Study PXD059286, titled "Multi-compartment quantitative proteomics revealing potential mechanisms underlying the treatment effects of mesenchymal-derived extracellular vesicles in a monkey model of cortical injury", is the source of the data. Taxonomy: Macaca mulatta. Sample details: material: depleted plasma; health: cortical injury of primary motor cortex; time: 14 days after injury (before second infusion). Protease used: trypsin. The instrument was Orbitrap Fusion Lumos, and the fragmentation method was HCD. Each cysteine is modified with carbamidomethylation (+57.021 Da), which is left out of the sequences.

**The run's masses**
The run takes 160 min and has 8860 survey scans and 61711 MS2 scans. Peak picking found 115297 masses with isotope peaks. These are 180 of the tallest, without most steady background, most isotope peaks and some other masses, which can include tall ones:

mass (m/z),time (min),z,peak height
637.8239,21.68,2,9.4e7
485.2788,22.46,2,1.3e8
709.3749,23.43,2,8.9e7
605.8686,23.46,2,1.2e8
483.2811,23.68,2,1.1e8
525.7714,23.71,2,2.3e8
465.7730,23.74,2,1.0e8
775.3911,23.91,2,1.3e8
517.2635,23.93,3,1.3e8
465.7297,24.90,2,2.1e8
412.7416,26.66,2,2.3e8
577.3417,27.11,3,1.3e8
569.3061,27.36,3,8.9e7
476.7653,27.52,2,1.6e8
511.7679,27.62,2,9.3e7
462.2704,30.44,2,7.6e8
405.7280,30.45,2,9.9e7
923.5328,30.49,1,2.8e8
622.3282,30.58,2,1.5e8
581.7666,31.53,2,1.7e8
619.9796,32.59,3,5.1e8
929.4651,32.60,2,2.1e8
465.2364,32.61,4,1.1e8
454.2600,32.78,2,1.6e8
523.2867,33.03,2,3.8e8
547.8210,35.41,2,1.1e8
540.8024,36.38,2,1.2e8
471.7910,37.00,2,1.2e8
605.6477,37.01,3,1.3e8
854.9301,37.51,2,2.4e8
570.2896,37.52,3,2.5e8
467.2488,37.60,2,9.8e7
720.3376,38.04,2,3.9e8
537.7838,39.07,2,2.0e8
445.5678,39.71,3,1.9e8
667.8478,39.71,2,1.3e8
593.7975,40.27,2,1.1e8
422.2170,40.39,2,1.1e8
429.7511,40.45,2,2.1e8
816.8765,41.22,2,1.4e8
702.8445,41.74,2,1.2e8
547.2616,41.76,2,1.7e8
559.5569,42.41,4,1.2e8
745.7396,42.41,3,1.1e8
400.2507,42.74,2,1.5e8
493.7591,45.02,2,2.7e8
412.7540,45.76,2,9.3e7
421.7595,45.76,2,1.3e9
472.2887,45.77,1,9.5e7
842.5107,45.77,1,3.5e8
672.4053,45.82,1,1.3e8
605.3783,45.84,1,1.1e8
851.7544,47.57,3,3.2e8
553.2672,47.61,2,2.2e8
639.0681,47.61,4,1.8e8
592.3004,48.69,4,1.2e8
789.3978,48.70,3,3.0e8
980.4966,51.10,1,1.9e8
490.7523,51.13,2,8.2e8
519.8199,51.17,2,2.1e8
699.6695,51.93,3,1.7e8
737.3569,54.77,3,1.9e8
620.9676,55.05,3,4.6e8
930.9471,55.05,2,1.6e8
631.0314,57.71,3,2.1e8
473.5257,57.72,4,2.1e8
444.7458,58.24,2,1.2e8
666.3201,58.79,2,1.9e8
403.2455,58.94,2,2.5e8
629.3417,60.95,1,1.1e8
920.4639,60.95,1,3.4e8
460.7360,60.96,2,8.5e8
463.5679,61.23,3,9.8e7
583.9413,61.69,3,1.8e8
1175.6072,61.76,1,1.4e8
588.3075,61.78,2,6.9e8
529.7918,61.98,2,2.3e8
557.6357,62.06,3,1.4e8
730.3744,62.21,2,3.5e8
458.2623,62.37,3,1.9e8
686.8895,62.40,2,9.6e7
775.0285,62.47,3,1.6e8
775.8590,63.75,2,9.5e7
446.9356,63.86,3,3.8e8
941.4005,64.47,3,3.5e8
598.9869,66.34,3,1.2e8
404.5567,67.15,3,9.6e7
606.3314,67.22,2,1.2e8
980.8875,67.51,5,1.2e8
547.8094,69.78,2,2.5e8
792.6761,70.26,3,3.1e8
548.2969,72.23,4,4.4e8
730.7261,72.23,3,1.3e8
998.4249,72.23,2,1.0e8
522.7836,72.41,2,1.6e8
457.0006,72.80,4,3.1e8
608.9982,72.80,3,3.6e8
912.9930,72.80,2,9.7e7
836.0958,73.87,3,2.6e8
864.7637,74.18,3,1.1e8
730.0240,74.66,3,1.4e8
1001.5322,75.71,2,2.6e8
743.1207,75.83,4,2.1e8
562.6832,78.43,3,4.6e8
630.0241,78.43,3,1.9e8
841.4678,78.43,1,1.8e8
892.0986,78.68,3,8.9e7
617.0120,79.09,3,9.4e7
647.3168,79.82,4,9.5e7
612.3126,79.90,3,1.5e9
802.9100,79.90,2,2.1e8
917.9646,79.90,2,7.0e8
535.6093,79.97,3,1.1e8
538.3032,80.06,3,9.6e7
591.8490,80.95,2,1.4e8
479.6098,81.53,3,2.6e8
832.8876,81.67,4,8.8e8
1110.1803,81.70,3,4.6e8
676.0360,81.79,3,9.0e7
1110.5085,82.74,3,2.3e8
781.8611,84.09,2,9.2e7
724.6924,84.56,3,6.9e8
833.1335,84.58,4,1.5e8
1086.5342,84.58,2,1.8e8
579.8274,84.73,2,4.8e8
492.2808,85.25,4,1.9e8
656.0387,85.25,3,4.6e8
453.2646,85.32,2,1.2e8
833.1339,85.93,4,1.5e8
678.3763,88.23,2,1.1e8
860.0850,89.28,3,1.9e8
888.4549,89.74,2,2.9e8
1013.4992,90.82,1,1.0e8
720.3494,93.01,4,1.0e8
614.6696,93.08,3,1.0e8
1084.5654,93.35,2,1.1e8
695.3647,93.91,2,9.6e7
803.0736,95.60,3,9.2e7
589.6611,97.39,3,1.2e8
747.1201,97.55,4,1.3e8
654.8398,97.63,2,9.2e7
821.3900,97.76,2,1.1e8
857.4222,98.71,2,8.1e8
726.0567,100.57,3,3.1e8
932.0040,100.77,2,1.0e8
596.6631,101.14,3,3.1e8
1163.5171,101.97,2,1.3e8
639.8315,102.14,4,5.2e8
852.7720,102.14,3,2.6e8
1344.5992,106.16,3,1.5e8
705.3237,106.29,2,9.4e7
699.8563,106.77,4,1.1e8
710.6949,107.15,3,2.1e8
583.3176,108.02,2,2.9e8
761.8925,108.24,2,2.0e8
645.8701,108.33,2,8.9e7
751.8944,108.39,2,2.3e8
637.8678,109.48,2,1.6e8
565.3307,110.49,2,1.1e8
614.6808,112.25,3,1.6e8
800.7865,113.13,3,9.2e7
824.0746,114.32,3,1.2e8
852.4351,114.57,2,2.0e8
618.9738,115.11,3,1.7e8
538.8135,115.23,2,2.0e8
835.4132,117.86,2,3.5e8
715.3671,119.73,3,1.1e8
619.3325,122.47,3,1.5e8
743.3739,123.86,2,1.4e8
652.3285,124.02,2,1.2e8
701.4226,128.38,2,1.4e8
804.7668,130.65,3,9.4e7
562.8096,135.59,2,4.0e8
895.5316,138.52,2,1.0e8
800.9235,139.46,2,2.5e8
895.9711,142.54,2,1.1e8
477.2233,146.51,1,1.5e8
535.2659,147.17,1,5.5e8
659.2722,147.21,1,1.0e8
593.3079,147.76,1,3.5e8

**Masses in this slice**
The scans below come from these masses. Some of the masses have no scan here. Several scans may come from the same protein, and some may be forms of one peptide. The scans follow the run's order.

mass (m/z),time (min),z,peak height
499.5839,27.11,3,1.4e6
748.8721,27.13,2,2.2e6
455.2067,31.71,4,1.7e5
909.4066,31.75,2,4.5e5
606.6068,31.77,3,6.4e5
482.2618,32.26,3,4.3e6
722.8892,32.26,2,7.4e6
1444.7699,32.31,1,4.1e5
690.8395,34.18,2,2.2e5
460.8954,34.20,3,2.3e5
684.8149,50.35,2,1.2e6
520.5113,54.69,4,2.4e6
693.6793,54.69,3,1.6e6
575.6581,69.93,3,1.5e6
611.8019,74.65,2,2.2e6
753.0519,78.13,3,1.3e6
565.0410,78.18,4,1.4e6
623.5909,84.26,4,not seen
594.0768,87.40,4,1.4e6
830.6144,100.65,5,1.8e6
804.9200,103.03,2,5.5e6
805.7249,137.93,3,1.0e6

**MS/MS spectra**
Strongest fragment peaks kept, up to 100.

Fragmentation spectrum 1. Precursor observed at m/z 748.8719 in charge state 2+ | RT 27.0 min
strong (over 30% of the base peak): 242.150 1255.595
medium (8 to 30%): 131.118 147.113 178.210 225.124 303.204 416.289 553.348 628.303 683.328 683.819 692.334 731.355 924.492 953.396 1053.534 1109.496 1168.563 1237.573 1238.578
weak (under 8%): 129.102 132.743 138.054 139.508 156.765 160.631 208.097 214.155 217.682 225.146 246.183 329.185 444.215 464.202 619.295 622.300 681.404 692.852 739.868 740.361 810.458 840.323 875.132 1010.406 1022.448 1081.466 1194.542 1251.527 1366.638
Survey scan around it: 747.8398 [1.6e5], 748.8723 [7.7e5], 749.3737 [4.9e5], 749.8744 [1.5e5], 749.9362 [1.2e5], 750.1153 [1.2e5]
ID: LQSDENEQHLGVK (confident, 99%)
Protein: Mannan-binding lectin serine protease 1 (MASP1, A0A5F8A9D1)
Peaks accounted for:
  129.102 y1-H2O
  147.113 y1
  214.155 a2
  225.124 b2-NH3
  242.150 b2
  246.183 y2
  303.204 y3
  329.185 b3
  416.289 y4
  444.215 b4
  553.348 y5
  619.295 y11-H2O 2+
  628.303 y11 2+
  681.404 y6
  683.328 y12-H2O 2+
  683.819 y12-NH3 2+
  692.334 y12 2+
  739.868 prec-H2O 2+
  740.361 prec-NH3 2+
  810.458 y7
  924.492 y8
  1053.534 y9
  1081.466 b9
  1168.563 y10
  1194.542 b10
  1237.573 y11-H2O
  1238.578 y11-NH3
  1255.595 y11
  1366.638 y12-NH3

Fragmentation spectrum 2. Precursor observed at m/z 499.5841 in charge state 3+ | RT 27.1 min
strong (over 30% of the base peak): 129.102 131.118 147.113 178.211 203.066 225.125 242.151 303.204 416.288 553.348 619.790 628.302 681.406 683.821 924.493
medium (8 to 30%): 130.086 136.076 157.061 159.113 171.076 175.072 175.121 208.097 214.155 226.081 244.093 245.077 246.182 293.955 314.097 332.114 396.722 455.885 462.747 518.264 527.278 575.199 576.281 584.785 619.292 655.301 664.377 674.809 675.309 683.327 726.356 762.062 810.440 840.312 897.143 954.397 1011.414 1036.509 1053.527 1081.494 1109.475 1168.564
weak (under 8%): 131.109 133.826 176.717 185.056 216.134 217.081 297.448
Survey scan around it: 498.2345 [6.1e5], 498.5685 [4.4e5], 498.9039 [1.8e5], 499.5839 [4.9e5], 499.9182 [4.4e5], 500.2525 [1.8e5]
Same neutral mass as scan 1, at another charge and at about the same time. The peaks in common include that scan's y3, y4, y5, y6, y8, y9, y10 and y11 2+.
ID: LQSDENEQHLGVK (confident, 99%)
Protein: Mannan-binding lectin serine protease 1 (MASP1, A0A5F8A9D1)
Peaks accounted for:
  129.102 y1-H2O
  130.086 y1-NH3
  147.113 y1
  175.072 internal-SD-CO
  185.056 internal-SD-H2O
  203.066 internal-SD
  214.155 a2
  217.081 internal-DE-CO
  225.125 b2-NH3
  226.081 internal-EN-H2O
  242.151 b2
  244.093 internal-EN
  245.077 internal-DE
  246.182 y2
  303.204 y3
  396.722 y7-H2O 2+
  416.288 y4
  462.747 y8 2+
  518.264 y9-H2O 2+
  553.348 y5
  584.785 y10 2+
  619.292 y11-H2O 2+
  619.790 y11-NH3 2+
  628.302 y11 2+
  664.377 y6-NH3
  681.406 y6
  683.327 y12-H2O 2+
  683.821 y12-NH3 2+
  924.493 y8
  1036.509 y9-NH3
  1053.527 y9
  1168.564 y10

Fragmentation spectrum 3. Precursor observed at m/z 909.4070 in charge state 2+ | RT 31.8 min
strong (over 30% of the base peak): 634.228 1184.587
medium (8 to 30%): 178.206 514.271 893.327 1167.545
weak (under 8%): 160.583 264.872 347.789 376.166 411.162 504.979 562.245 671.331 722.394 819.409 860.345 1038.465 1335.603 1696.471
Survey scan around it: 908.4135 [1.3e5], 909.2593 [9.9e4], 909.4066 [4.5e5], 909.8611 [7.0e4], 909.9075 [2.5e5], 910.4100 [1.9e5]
ID: SRDCDPPGNPAHGYFK (possible, 60%) or none of these (possible, 40%)
Protein: Complement component 4 binding protein beta (C4BPB, F6XIH5), if the peptide is right
Peaks accounted for:
  514.271 y4
  634.228 b5
  819.409 y7
  1167.545 y11-NH3
  1184.587 y11

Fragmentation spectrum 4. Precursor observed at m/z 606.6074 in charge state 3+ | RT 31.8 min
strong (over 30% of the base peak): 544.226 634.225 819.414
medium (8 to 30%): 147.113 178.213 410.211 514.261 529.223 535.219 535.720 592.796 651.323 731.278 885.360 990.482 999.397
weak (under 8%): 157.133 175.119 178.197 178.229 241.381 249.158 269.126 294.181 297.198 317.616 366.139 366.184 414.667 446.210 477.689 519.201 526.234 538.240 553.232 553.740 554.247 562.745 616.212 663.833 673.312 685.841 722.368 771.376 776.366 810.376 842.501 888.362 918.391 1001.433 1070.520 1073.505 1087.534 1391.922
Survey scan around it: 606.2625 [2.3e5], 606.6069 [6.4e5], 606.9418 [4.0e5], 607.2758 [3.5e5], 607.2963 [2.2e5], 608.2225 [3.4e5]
ID: SRDCDPPGNPAHGYFK (confident, 99%)
Protein: Complement component 4 binding protein beta (C4BPB, F6XIH5)
Peaks accounted for:
  147.113 y1
  269.126 internal-PGN
  294.181 y2
  317.616 b5 2+
  366.139 b6 2+
  410.211 y7 2+
  414.667 b7 2+
  514.261 y4
  519.201 b4
  592.796 y11 2+
  616.212 b5-H2O
  634.225 b5
  651.323 y5
  673.312 internal-PAHGYF
  722.368 y6
  731.278 b6
  819.414 y7
  885.360 b8
  990.482 y9
  999.397 b9
  1087.534 y10

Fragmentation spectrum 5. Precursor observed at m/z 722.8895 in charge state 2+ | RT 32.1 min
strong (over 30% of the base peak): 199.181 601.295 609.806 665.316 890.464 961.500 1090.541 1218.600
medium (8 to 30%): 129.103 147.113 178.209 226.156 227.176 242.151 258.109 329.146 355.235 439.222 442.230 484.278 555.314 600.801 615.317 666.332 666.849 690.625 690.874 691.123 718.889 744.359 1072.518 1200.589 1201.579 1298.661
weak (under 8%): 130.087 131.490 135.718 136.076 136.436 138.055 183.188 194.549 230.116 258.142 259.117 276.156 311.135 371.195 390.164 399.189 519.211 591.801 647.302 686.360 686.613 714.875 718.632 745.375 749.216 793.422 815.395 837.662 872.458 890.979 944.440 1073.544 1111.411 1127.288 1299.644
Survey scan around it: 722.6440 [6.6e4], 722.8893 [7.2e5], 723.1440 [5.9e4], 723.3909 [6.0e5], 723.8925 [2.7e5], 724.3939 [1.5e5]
ID: LIQEAPKPEYEK (confident, 99%)
Protein: Complement component 4 binding protein beta (C4BPB, F6XIH5)
Peaks accounted for:
  129.103 y1-H2O
  130.087 y1-NH3
  136.076 imm Y
  147.113 y1
  199.181 a2
  226.156 internal-PK
  227.176 b2
  230.116 internal-QE-CO
  242.151 internal-IQ
  258.109 internal-QE
  258.142 y2-H2O
  276.156 y2
  311.135 internal-QEA-H2O
  329.146 internal-QEA
  355.235 b3
  371.195 internal-IQE
  390.164 internal-PEY
  439.222 y3
  442.230 internal-IQEA
  484.278 b4
  519.211 internal-PEYE
  555.314 b5
  600.801 y10-H2O 2+
  601.295 y10-NH3 2+
  609.806 y10 2+
  615.317 internal-PKPEY
  647.302 y5-H2O
  665.316 y5
  744.359 internal-PKPEYE
  872.458 y7-H2O
  890.464 y7
  961.500 y8
  1090.541 y9
  1200.589 y10-H2O
  1201.579 y10-NH3
  1218.600 y10
  1298.661 b11

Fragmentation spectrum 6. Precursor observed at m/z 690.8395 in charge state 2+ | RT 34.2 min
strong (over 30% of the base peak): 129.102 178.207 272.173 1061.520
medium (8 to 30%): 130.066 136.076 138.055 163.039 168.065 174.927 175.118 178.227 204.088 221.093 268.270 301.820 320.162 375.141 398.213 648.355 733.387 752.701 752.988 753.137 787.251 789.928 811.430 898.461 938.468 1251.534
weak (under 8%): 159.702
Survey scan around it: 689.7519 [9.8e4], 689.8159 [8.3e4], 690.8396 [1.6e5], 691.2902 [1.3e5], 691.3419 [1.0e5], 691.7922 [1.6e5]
ID: YGVYSYIHHNK (confident, 99%)
Protein: Mannan-binding lectin serine protease 1 (MASP1, A0A5F8A9D1)
Peaks accounted for:
  129.102 y1-H2O
  136.076 imm Y
  221.093 b2
  320.162 b3
  398.213 y3
  648.355 y5
  811.430 y6
  898.461 y7
  1061.520 y8

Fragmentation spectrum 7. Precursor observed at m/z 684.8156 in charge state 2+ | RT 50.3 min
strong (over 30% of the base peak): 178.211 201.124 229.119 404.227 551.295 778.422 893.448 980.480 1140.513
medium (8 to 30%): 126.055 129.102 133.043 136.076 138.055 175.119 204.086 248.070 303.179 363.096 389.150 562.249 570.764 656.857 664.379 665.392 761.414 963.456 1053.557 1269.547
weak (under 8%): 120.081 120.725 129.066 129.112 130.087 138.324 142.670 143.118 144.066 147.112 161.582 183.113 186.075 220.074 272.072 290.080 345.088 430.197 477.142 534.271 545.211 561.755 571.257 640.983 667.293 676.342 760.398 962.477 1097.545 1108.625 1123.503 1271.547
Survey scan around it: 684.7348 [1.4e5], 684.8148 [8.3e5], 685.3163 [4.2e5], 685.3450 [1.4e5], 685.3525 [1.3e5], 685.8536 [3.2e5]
ID: VECSDNLFTQR (confident, 99%)
Protein: Mannan-binding lectin serine protease 1 (MASP1, A0A5F8A9D1)
Peaks accounted for:
  120.081 imm F
  133.043 imm C(cam)
  175.119 y1
  201.124 a2
  220.074 internal-CS-CO
  229.119 b2
  248.070 internal-CS
  272.072 internal-EC-H2O
  290.080 internal-EC
  303.179 y2
  345.088 internal-CSD-H2O
  363.096 internal-CSD
  389.150 b3
  404.227 y3
  430.197 internal-SDNL
  477.142 internal-CSDN
  534.271 y4-NH3
  551.295 y4
  561.755 y9-H2O 2+
  562.249 y9-NH3 2+
  570.764 y9 2+
  664.379 y5
  778.422 y6
  893.448 y7
  962.477 y8-H2O
  963.456 y8-NH3
  980.480 y8
  1140.513 y9
  1269.547 y10

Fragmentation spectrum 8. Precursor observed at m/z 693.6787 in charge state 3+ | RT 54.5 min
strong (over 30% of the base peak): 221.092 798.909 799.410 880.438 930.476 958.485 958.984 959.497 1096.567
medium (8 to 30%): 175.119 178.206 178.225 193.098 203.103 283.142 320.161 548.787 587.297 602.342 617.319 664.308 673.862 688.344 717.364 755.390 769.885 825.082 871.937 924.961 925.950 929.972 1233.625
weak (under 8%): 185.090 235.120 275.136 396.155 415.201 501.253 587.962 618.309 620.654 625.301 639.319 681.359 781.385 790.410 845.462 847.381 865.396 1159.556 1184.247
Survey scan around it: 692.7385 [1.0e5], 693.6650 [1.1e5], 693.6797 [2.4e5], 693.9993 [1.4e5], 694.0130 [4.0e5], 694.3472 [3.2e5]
Compared with scan 6, the neutral mass is about 698.35 Da heavier. Recurring here: that scan's b2 and b3. Shifted by that mass: scan 6's y3 to 1096.567 (y8 here).
ID: YGVYSYIHHNKDWIQR (confident, 99%)
Protein: Mannan-binding lectin serine protease 1 (MASP1, A0A5F8A9D1)
Peaks accounted for:
  175.119 y1
  193.098 a2
  221.092 b2
  320.161 b3
  415.201 internal-DWI
  548.787 y8 2+
  587.297 y13 3+
  602.342 y4
  617.319 y9 2+
  673.862 y10 2+
  717.364 y5
  755.390 y11 2+
  798.909 y12 2+
  799.410 y12 2+ iso1
  845.462 y6
  880.438 y13 2+
  929.972 y14 2+
  930.476 y14 2+ iso1
  958.485 y15 2+
  958.984 y15 2+ iso1
  959.497 y7
  1096.567 y8
  1233.625 y9

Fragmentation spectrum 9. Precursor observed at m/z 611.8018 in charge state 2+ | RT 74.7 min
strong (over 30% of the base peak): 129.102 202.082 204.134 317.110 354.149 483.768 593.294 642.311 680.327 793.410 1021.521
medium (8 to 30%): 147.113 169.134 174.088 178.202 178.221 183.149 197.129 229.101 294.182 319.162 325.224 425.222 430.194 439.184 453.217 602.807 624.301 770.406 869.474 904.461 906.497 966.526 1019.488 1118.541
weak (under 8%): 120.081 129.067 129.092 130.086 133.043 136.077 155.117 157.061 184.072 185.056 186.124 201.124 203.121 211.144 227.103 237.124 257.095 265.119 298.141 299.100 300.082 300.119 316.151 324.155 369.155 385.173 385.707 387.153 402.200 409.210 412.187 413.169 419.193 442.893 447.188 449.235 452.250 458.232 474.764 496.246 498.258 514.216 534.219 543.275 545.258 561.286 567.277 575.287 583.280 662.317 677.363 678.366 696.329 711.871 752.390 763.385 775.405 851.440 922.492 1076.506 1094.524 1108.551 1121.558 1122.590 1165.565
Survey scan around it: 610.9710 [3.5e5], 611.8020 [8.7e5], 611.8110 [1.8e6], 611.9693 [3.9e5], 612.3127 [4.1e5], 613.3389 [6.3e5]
ID: NSDLLSPSDFK (confident, 99%)
Protein: Mannan-binding lectin serine protease 1 (MASP1, A0A5F8A9D1)
Peaks accounted for:
  120.081 imm F
  129.102 y1-H2O
  130.086 y1-NH3
  147.113 y1
  174.088 a2
  184.072 b2-H2O
  185.056 b2-NH3
  202.082 b2
  294.182 y2
  298.141 internal-SDL-H2O
  299.100 b3-H2O
  300.082 b3-NH3
  300.119 internal-PSD
  316.151 internal-SDL
  317.110 b3
  387.153 internal-SPSD
  402.200 a4
  409.210 y3
  412.187 b4-H2O
  413.169 b4-NH3
  430.194 b4
  447.188 internal-PSDF
  496.246 y4
  543.275 b5
  575.287 y5-H2O
  593.294 y5
  662.317 y6-H2O
  680.327 y6
  775.405 y7-H2O
  793.410 y7
  906.497 y8
  1021.521 y9
  1108.551 y10

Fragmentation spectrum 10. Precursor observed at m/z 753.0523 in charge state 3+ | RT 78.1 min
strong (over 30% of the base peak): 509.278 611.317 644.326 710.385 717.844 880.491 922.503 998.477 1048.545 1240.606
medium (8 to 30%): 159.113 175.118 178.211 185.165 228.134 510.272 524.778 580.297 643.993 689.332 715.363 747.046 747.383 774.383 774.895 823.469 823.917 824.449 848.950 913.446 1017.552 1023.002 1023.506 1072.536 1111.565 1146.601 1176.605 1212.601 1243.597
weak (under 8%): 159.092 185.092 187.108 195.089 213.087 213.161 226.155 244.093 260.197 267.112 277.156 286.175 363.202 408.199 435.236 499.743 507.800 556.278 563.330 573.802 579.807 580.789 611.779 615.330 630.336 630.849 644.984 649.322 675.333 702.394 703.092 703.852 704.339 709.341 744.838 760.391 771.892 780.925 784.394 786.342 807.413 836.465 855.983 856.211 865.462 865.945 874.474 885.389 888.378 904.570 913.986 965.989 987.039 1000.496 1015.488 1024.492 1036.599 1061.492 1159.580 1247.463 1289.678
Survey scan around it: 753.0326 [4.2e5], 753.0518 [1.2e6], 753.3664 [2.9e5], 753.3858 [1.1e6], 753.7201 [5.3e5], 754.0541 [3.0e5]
ID: IVDCRAPGELEHGLVTFSTR (confident, 99%)
Protein: Mannan-binding lectin serine protease 1 (MASP1, A0A5F8A9D1)
Peaks accounted for:
  175.118 y1
  185.165 a2
  195.089 internal-HG
  213.161 b2
  267.112 internal-EH
  363.202 y3
  499.743 b9 2+
  509.278 y9 2+
  510.272 y4
  556.278 b10 2+
  573.802 y10 2+
  611.317 y5
  630.336 y11 2+
  643.993 y17 3+
  644.326 b5
  689.332 b12 2+
  709.341 b13-NH3 2+
  710.385 y6
  715.363 b6
  717.844 b13 2+
  747.046 prec-H2O 3+
  747.383 prec-NH3 3+
  771.892 y14 2+
  774.383 b14 2+
  807.413 y15 2+
  823.469 y7
  823.917 b15 2+
  865.945 b16-NH3 2+
  880.491 y8
  998.477 b9
  1017.552 y9
  1023.002 y18 2+
  1023.506 y18 2+ iso1
  1072.536 y19 2+
  1111.565 b10
  1146.601 y10
  1212.601 a11
  1240.606 b11

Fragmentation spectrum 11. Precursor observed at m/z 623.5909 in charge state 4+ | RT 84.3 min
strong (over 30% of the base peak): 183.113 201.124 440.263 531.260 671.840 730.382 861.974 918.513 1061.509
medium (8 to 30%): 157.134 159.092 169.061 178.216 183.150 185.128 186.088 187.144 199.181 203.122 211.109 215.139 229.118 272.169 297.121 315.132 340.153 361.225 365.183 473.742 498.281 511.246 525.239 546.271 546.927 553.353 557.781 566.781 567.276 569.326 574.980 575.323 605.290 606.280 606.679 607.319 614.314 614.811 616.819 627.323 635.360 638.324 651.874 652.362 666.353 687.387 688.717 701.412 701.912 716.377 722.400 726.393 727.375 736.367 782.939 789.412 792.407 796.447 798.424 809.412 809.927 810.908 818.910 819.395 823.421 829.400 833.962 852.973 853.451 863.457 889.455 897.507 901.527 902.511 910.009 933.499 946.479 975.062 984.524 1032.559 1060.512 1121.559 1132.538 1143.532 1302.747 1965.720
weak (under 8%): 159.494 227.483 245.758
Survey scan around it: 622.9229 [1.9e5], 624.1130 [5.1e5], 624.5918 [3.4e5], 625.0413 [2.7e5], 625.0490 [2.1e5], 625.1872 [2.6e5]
ID: EVEGQILGTYVCIKGYHLVGKK (probable, 90%)
Protein: Complement component 4 binding protein beta (C4BPB, F6XIH5)
Peaks accounted for:
  201.124 a2
  211.109 b2-H2O
  229.118 b2
  297.121 internal-EGQ-H2O
  315.132 internal-EGQ
  340.153 b3-H2O
  525.239 b5-H2O
  574.980 y15 3+
  638.324 b6-H2O
  651.874 y11 2+
  701.412 y12 2+
  701.912 y12 2+ iso1
  782.939 y13 2+
  809.412 b8-NH3
  852.973 y15-H2O 2+
  853.451 y15-NH3 2+
  861.974 y15 2+
  901.527 y8
  910.009 y16-NH3 2+
  918.513 y16 2+
  975.062 y17 2+
  1302.747 y11

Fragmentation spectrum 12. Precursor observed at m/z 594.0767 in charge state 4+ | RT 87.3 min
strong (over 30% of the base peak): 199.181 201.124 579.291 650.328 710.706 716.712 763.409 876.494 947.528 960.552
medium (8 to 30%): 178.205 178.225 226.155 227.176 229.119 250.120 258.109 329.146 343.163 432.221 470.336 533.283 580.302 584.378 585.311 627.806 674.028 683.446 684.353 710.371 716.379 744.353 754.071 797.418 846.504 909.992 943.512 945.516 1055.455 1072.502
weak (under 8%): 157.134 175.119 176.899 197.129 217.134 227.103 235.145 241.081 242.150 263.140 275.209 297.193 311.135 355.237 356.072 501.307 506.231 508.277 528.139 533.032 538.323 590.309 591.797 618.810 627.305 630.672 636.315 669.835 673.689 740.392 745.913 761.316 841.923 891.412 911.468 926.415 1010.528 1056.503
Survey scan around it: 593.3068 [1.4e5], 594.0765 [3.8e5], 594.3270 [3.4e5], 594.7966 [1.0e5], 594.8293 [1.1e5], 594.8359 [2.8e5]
ID: LIQEAPKPEYEKALLAFQER (confident, 99%)
Protein: Complement component 4 binding protein beta (C4BPB, F6XIH5)
Peaks accounted for:
  175.119 y1
  199.181 a2
  226.155 internal-PK
  227.103 internal-PE
  227.176 b2
  242.150 internal-IQ
  258.109 internal-QE
  297.193 internal-APK
  311.135 internal-QEA-H2O
  329.146 internal-QEA
  355.237 b3
  432.221 y3
  538.323 y9 2+
  579.291 y4
  585.311 b10 2+
  630.672 y16 3+
  650.328 y5
  673.689 y17 3+
  674.028 y17 3+ iso1
  716.379 y18 3+
  716.712 y18 3+ iso1
  740.392 b13-H2O 2+
  744.353 internal-PKPEYE
  754.071 y19 3+
  763.409 y6
  797.418 y13 2+
  876.494 y7
  909.992 y15 2+
  945.516 y16 2+
  947.528 y8

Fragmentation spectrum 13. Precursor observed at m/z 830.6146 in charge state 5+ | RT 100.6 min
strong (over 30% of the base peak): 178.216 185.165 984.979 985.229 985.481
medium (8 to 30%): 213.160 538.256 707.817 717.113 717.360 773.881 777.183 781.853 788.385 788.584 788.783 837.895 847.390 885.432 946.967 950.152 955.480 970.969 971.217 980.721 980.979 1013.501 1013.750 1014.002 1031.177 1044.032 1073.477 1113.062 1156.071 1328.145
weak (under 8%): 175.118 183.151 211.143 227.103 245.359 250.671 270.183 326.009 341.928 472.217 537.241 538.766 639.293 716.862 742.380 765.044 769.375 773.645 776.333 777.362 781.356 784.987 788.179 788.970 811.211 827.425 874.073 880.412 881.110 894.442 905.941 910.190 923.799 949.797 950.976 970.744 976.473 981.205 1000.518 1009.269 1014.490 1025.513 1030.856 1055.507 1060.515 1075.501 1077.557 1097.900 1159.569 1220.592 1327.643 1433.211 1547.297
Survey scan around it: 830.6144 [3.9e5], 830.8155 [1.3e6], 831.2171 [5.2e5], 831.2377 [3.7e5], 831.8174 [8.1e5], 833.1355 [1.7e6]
ID: VLGPFCGEKAPEPINTQSHSVLILFHSDNSGENRGWR (probable, 90%)
Protein: Mannan-binding lectin serine protease 1 (MASP1, A0A5F8A9D1)
Peaks accounted for:
  175.118 y1
  185.165 a2
  213.160 b2
  270.183 b3
  472.217 y12 3+
  538.256 y9 2+
  639.293 y11 2+
  707.817 y12 2+
  717.360 b20 3+
  781.356 y13 2+
  781.853 y13 2+ iso1
  837.895 y14 2+
  885.432 y23 3+
  894.442 y15 2+
  950.976 y16 2+
  955.480 y25 3+
  1000.518 y17 2+
  1025.513 b28 3+
  1030.856 y27 3+
  1044.032 y18 2+
  1075.501 y9
  1156.071 y20 2+
  1327.643 y23 2+
  1328.145 y23 2+ iso1

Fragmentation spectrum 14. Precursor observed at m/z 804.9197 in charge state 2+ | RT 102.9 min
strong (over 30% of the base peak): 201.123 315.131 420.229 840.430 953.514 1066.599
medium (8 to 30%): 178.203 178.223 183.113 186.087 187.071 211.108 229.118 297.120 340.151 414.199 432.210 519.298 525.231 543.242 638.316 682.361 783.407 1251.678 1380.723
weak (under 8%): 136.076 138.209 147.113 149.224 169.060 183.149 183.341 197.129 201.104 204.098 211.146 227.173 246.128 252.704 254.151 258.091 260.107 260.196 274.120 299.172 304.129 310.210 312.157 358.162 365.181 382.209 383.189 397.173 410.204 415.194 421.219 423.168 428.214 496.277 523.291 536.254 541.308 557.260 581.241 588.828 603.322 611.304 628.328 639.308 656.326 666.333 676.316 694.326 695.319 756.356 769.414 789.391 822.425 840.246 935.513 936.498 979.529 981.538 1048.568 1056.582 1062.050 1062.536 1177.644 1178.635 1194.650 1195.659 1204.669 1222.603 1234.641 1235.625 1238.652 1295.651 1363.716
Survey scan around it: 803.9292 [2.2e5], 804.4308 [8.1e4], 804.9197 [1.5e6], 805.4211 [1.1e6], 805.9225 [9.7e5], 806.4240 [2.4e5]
ID: EVEGQILGTYVCIK (confident, 99%)
Protein: Complement component 4 binding protein beta (C4BPB, F6XIH5)
Peaks accounted for:
  136.076 imm Y
  147.113 y1
  169.060 internal-EG-H2O
  186.087 internal-GQ
  187.071 internal-EG
  201.123 a2
  211.108 b2-H2O
  229.118 b2
  246.128 internal-CI-CO
  260.107 internal-VC
  260.196 y2
  274.120 internal-CI
  297.120 internal-EGQ-H2O
  299.172 internal-GQI
  315.131 internal-EGQ
  340.151 b3-H2O
  358.162 b3
  397.173 b4-H2O
  414.199 internal-VEGQ
  420.229 y3
  423.168 internal-YVC
  428.214 internal-EGQI
  519.298 y4
  525.231 b5-H2O
  536.254 internal-YVCI
  543.242 b5
  588.828 y10-H2O 2+
  628.328 a6
  638.316 b6-H2O
  656.326 b6
  682.361 y5
  769.414 b7
  783.407 y6
  822.425 y7-H2O
  840.430 y7
  953.514 y8
  1066.599 y9
  1194.650 y10
  1195.659 y10 iso1
  1234.641 y11-NH3
  1251.678 y11
  1380.723 y12

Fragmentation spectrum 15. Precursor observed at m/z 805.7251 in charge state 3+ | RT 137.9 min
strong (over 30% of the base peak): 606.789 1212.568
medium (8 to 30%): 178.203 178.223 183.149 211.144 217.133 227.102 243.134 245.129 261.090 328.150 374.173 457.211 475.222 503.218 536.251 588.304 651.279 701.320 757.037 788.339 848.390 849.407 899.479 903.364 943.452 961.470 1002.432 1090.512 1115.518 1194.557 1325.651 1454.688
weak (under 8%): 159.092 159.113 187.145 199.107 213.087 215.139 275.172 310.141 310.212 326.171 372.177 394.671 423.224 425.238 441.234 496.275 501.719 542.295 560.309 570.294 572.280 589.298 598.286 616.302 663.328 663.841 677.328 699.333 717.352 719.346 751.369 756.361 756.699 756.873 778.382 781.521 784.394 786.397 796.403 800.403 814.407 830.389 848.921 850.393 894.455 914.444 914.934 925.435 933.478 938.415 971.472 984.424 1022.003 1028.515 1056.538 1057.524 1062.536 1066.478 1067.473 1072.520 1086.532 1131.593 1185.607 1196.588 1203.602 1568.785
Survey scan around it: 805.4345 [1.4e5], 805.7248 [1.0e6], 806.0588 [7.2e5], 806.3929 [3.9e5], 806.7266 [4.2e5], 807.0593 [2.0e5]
ID: FPETLMEIEIPIVDHDTCQK (probable, 95%)
Protein: Mannan-binding lectin serine protease 1 (MASP1, A0A5F8A9D1)
Peaks accounted for:
  183.149 internal-IP-CO
  187.145 internal-TL-CO
  199.107 internal-PE-CO
  211.144 internal-IP
  215.139 internal-TL
  217.133 a2
  227.102 internal-PE
  243.134 internal-EI
  245.129 b2
  261.090 internal-ME
  275.172 y2
  310.141 internal-PET-H2O
  310.212 internal-PIV
  328.150 internal-PET
  372.177 internal-EIE
  374.173 b3
  394.671 y6 2+
  425.238 internal-PIVD
  441.234 internal-PETL
  457.211 b4-H2O
  475.222 b4
  501.719 y8 2+
  503.218 internal-MEIE
  536.251 y4
  560.309 a5
  570.294 b5-H2O
  572.280 internal-PETLM
  588.304 b5
  606.789 y10 2+
  651.279 y5
  663.328 y11 2+
  677.328 internal-PIVDHD
  701.320 internal-PETLME
  719.346 b6
  756.699 y19 3+
  757.037 y19 3+ iso1
  784.394 y13 2+
  788.339 y6
  830.389 b7-H2O
  848.390 b7
  848.921 y14 2+
  903.364 y7
  914.444 y15 2+
  933.478 a8
  943.452 b8-H2O
  961.470 b8
  984.424 y8-H2O
  1002.432 y8
  1090.512 b9
  1115.518 y9
  1194.557 y10-H2O
  1203.602 b10
  1212.568 y10
  1325.651 y11
  1454.688 y12

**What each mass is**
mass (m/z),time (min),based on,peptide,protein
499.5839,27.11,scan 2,LQSDENEQHLGVK,MASP1
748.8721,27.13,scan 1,LQSDENEQHLGVK,MASP1
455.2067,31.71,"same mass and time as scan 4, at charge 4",SRDCDPPGNPAHGYFK,C4BPB
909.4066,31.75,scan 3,SRDCDPPGNPAHGYFK (uncertain),"C4BPB, if the peptide is right"
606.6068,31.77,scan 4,SRDCDPPGNPAHGYFK,C4BPB
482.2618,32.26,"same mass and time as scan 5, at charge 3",LIQEAPKPEYEK,C4BPB
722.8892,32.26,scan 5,LIQEAPKPEYEK,C4BPB
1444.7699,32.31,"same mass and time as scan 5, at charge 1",LIQEAPKPEYEK,C4BPB
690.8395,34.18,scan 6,YGVYSYIHHNK,MASP1
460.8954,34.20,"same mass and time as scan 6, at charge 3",YGVYSYIHHNK,MASP1
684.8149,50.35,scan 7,VECSDNLFTQR,MASP1
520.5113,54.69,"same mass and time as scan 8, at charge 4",YGVYSYIHHNKDWIQR,MASP1
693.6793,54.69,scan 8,YGVYSYIHHNKDWIQR,MASP1
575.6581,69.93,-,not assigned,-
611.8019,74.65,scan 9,NSDLLSPSDFK,MASP1
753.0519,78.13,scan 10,IVDCRAPGELEHGLVTFSTR,MASP1
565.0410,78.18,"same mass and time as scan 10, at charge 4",IVDCRAPGELEHGLVTFSTR,MASP1
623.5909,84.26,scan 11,EVEGQILGTYVCIKGYHLVGKK,C4BPB
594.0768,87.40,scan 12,LIQEAPKPEYEKALLAFQER,C4BPB
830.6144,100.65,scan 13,VLGPFCGEKAPEPINTQSHSVLILFHSDNSGENRGWR,MASP1
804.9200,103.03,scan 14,EVEGQILGTYVCIK,C4BPB
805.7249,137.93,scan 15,FPETLMEIEIPIVDHDTCQK,MASP1

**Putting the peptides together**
- Scans 1, 2, 6, 7, 8, 9, 10, 13 and 15: 8 peptides of Mannan-binding lectin serine protease 1 (MASP1, A0A5F8A9D1). These scans cover residues 183-193, 255-291, 364-383, 505-515, 524-536, 597-616 and 678-693 of its 699 residues.
- Scans 4, 5, 11, 12 and 14: 5 peptides of Complement component 4 binding protein beta (C4BPB, F6XIH5). These scans cover residues 38-59, 136-151 and 193-212 of its 252 residues. Scan 3 may belong here too.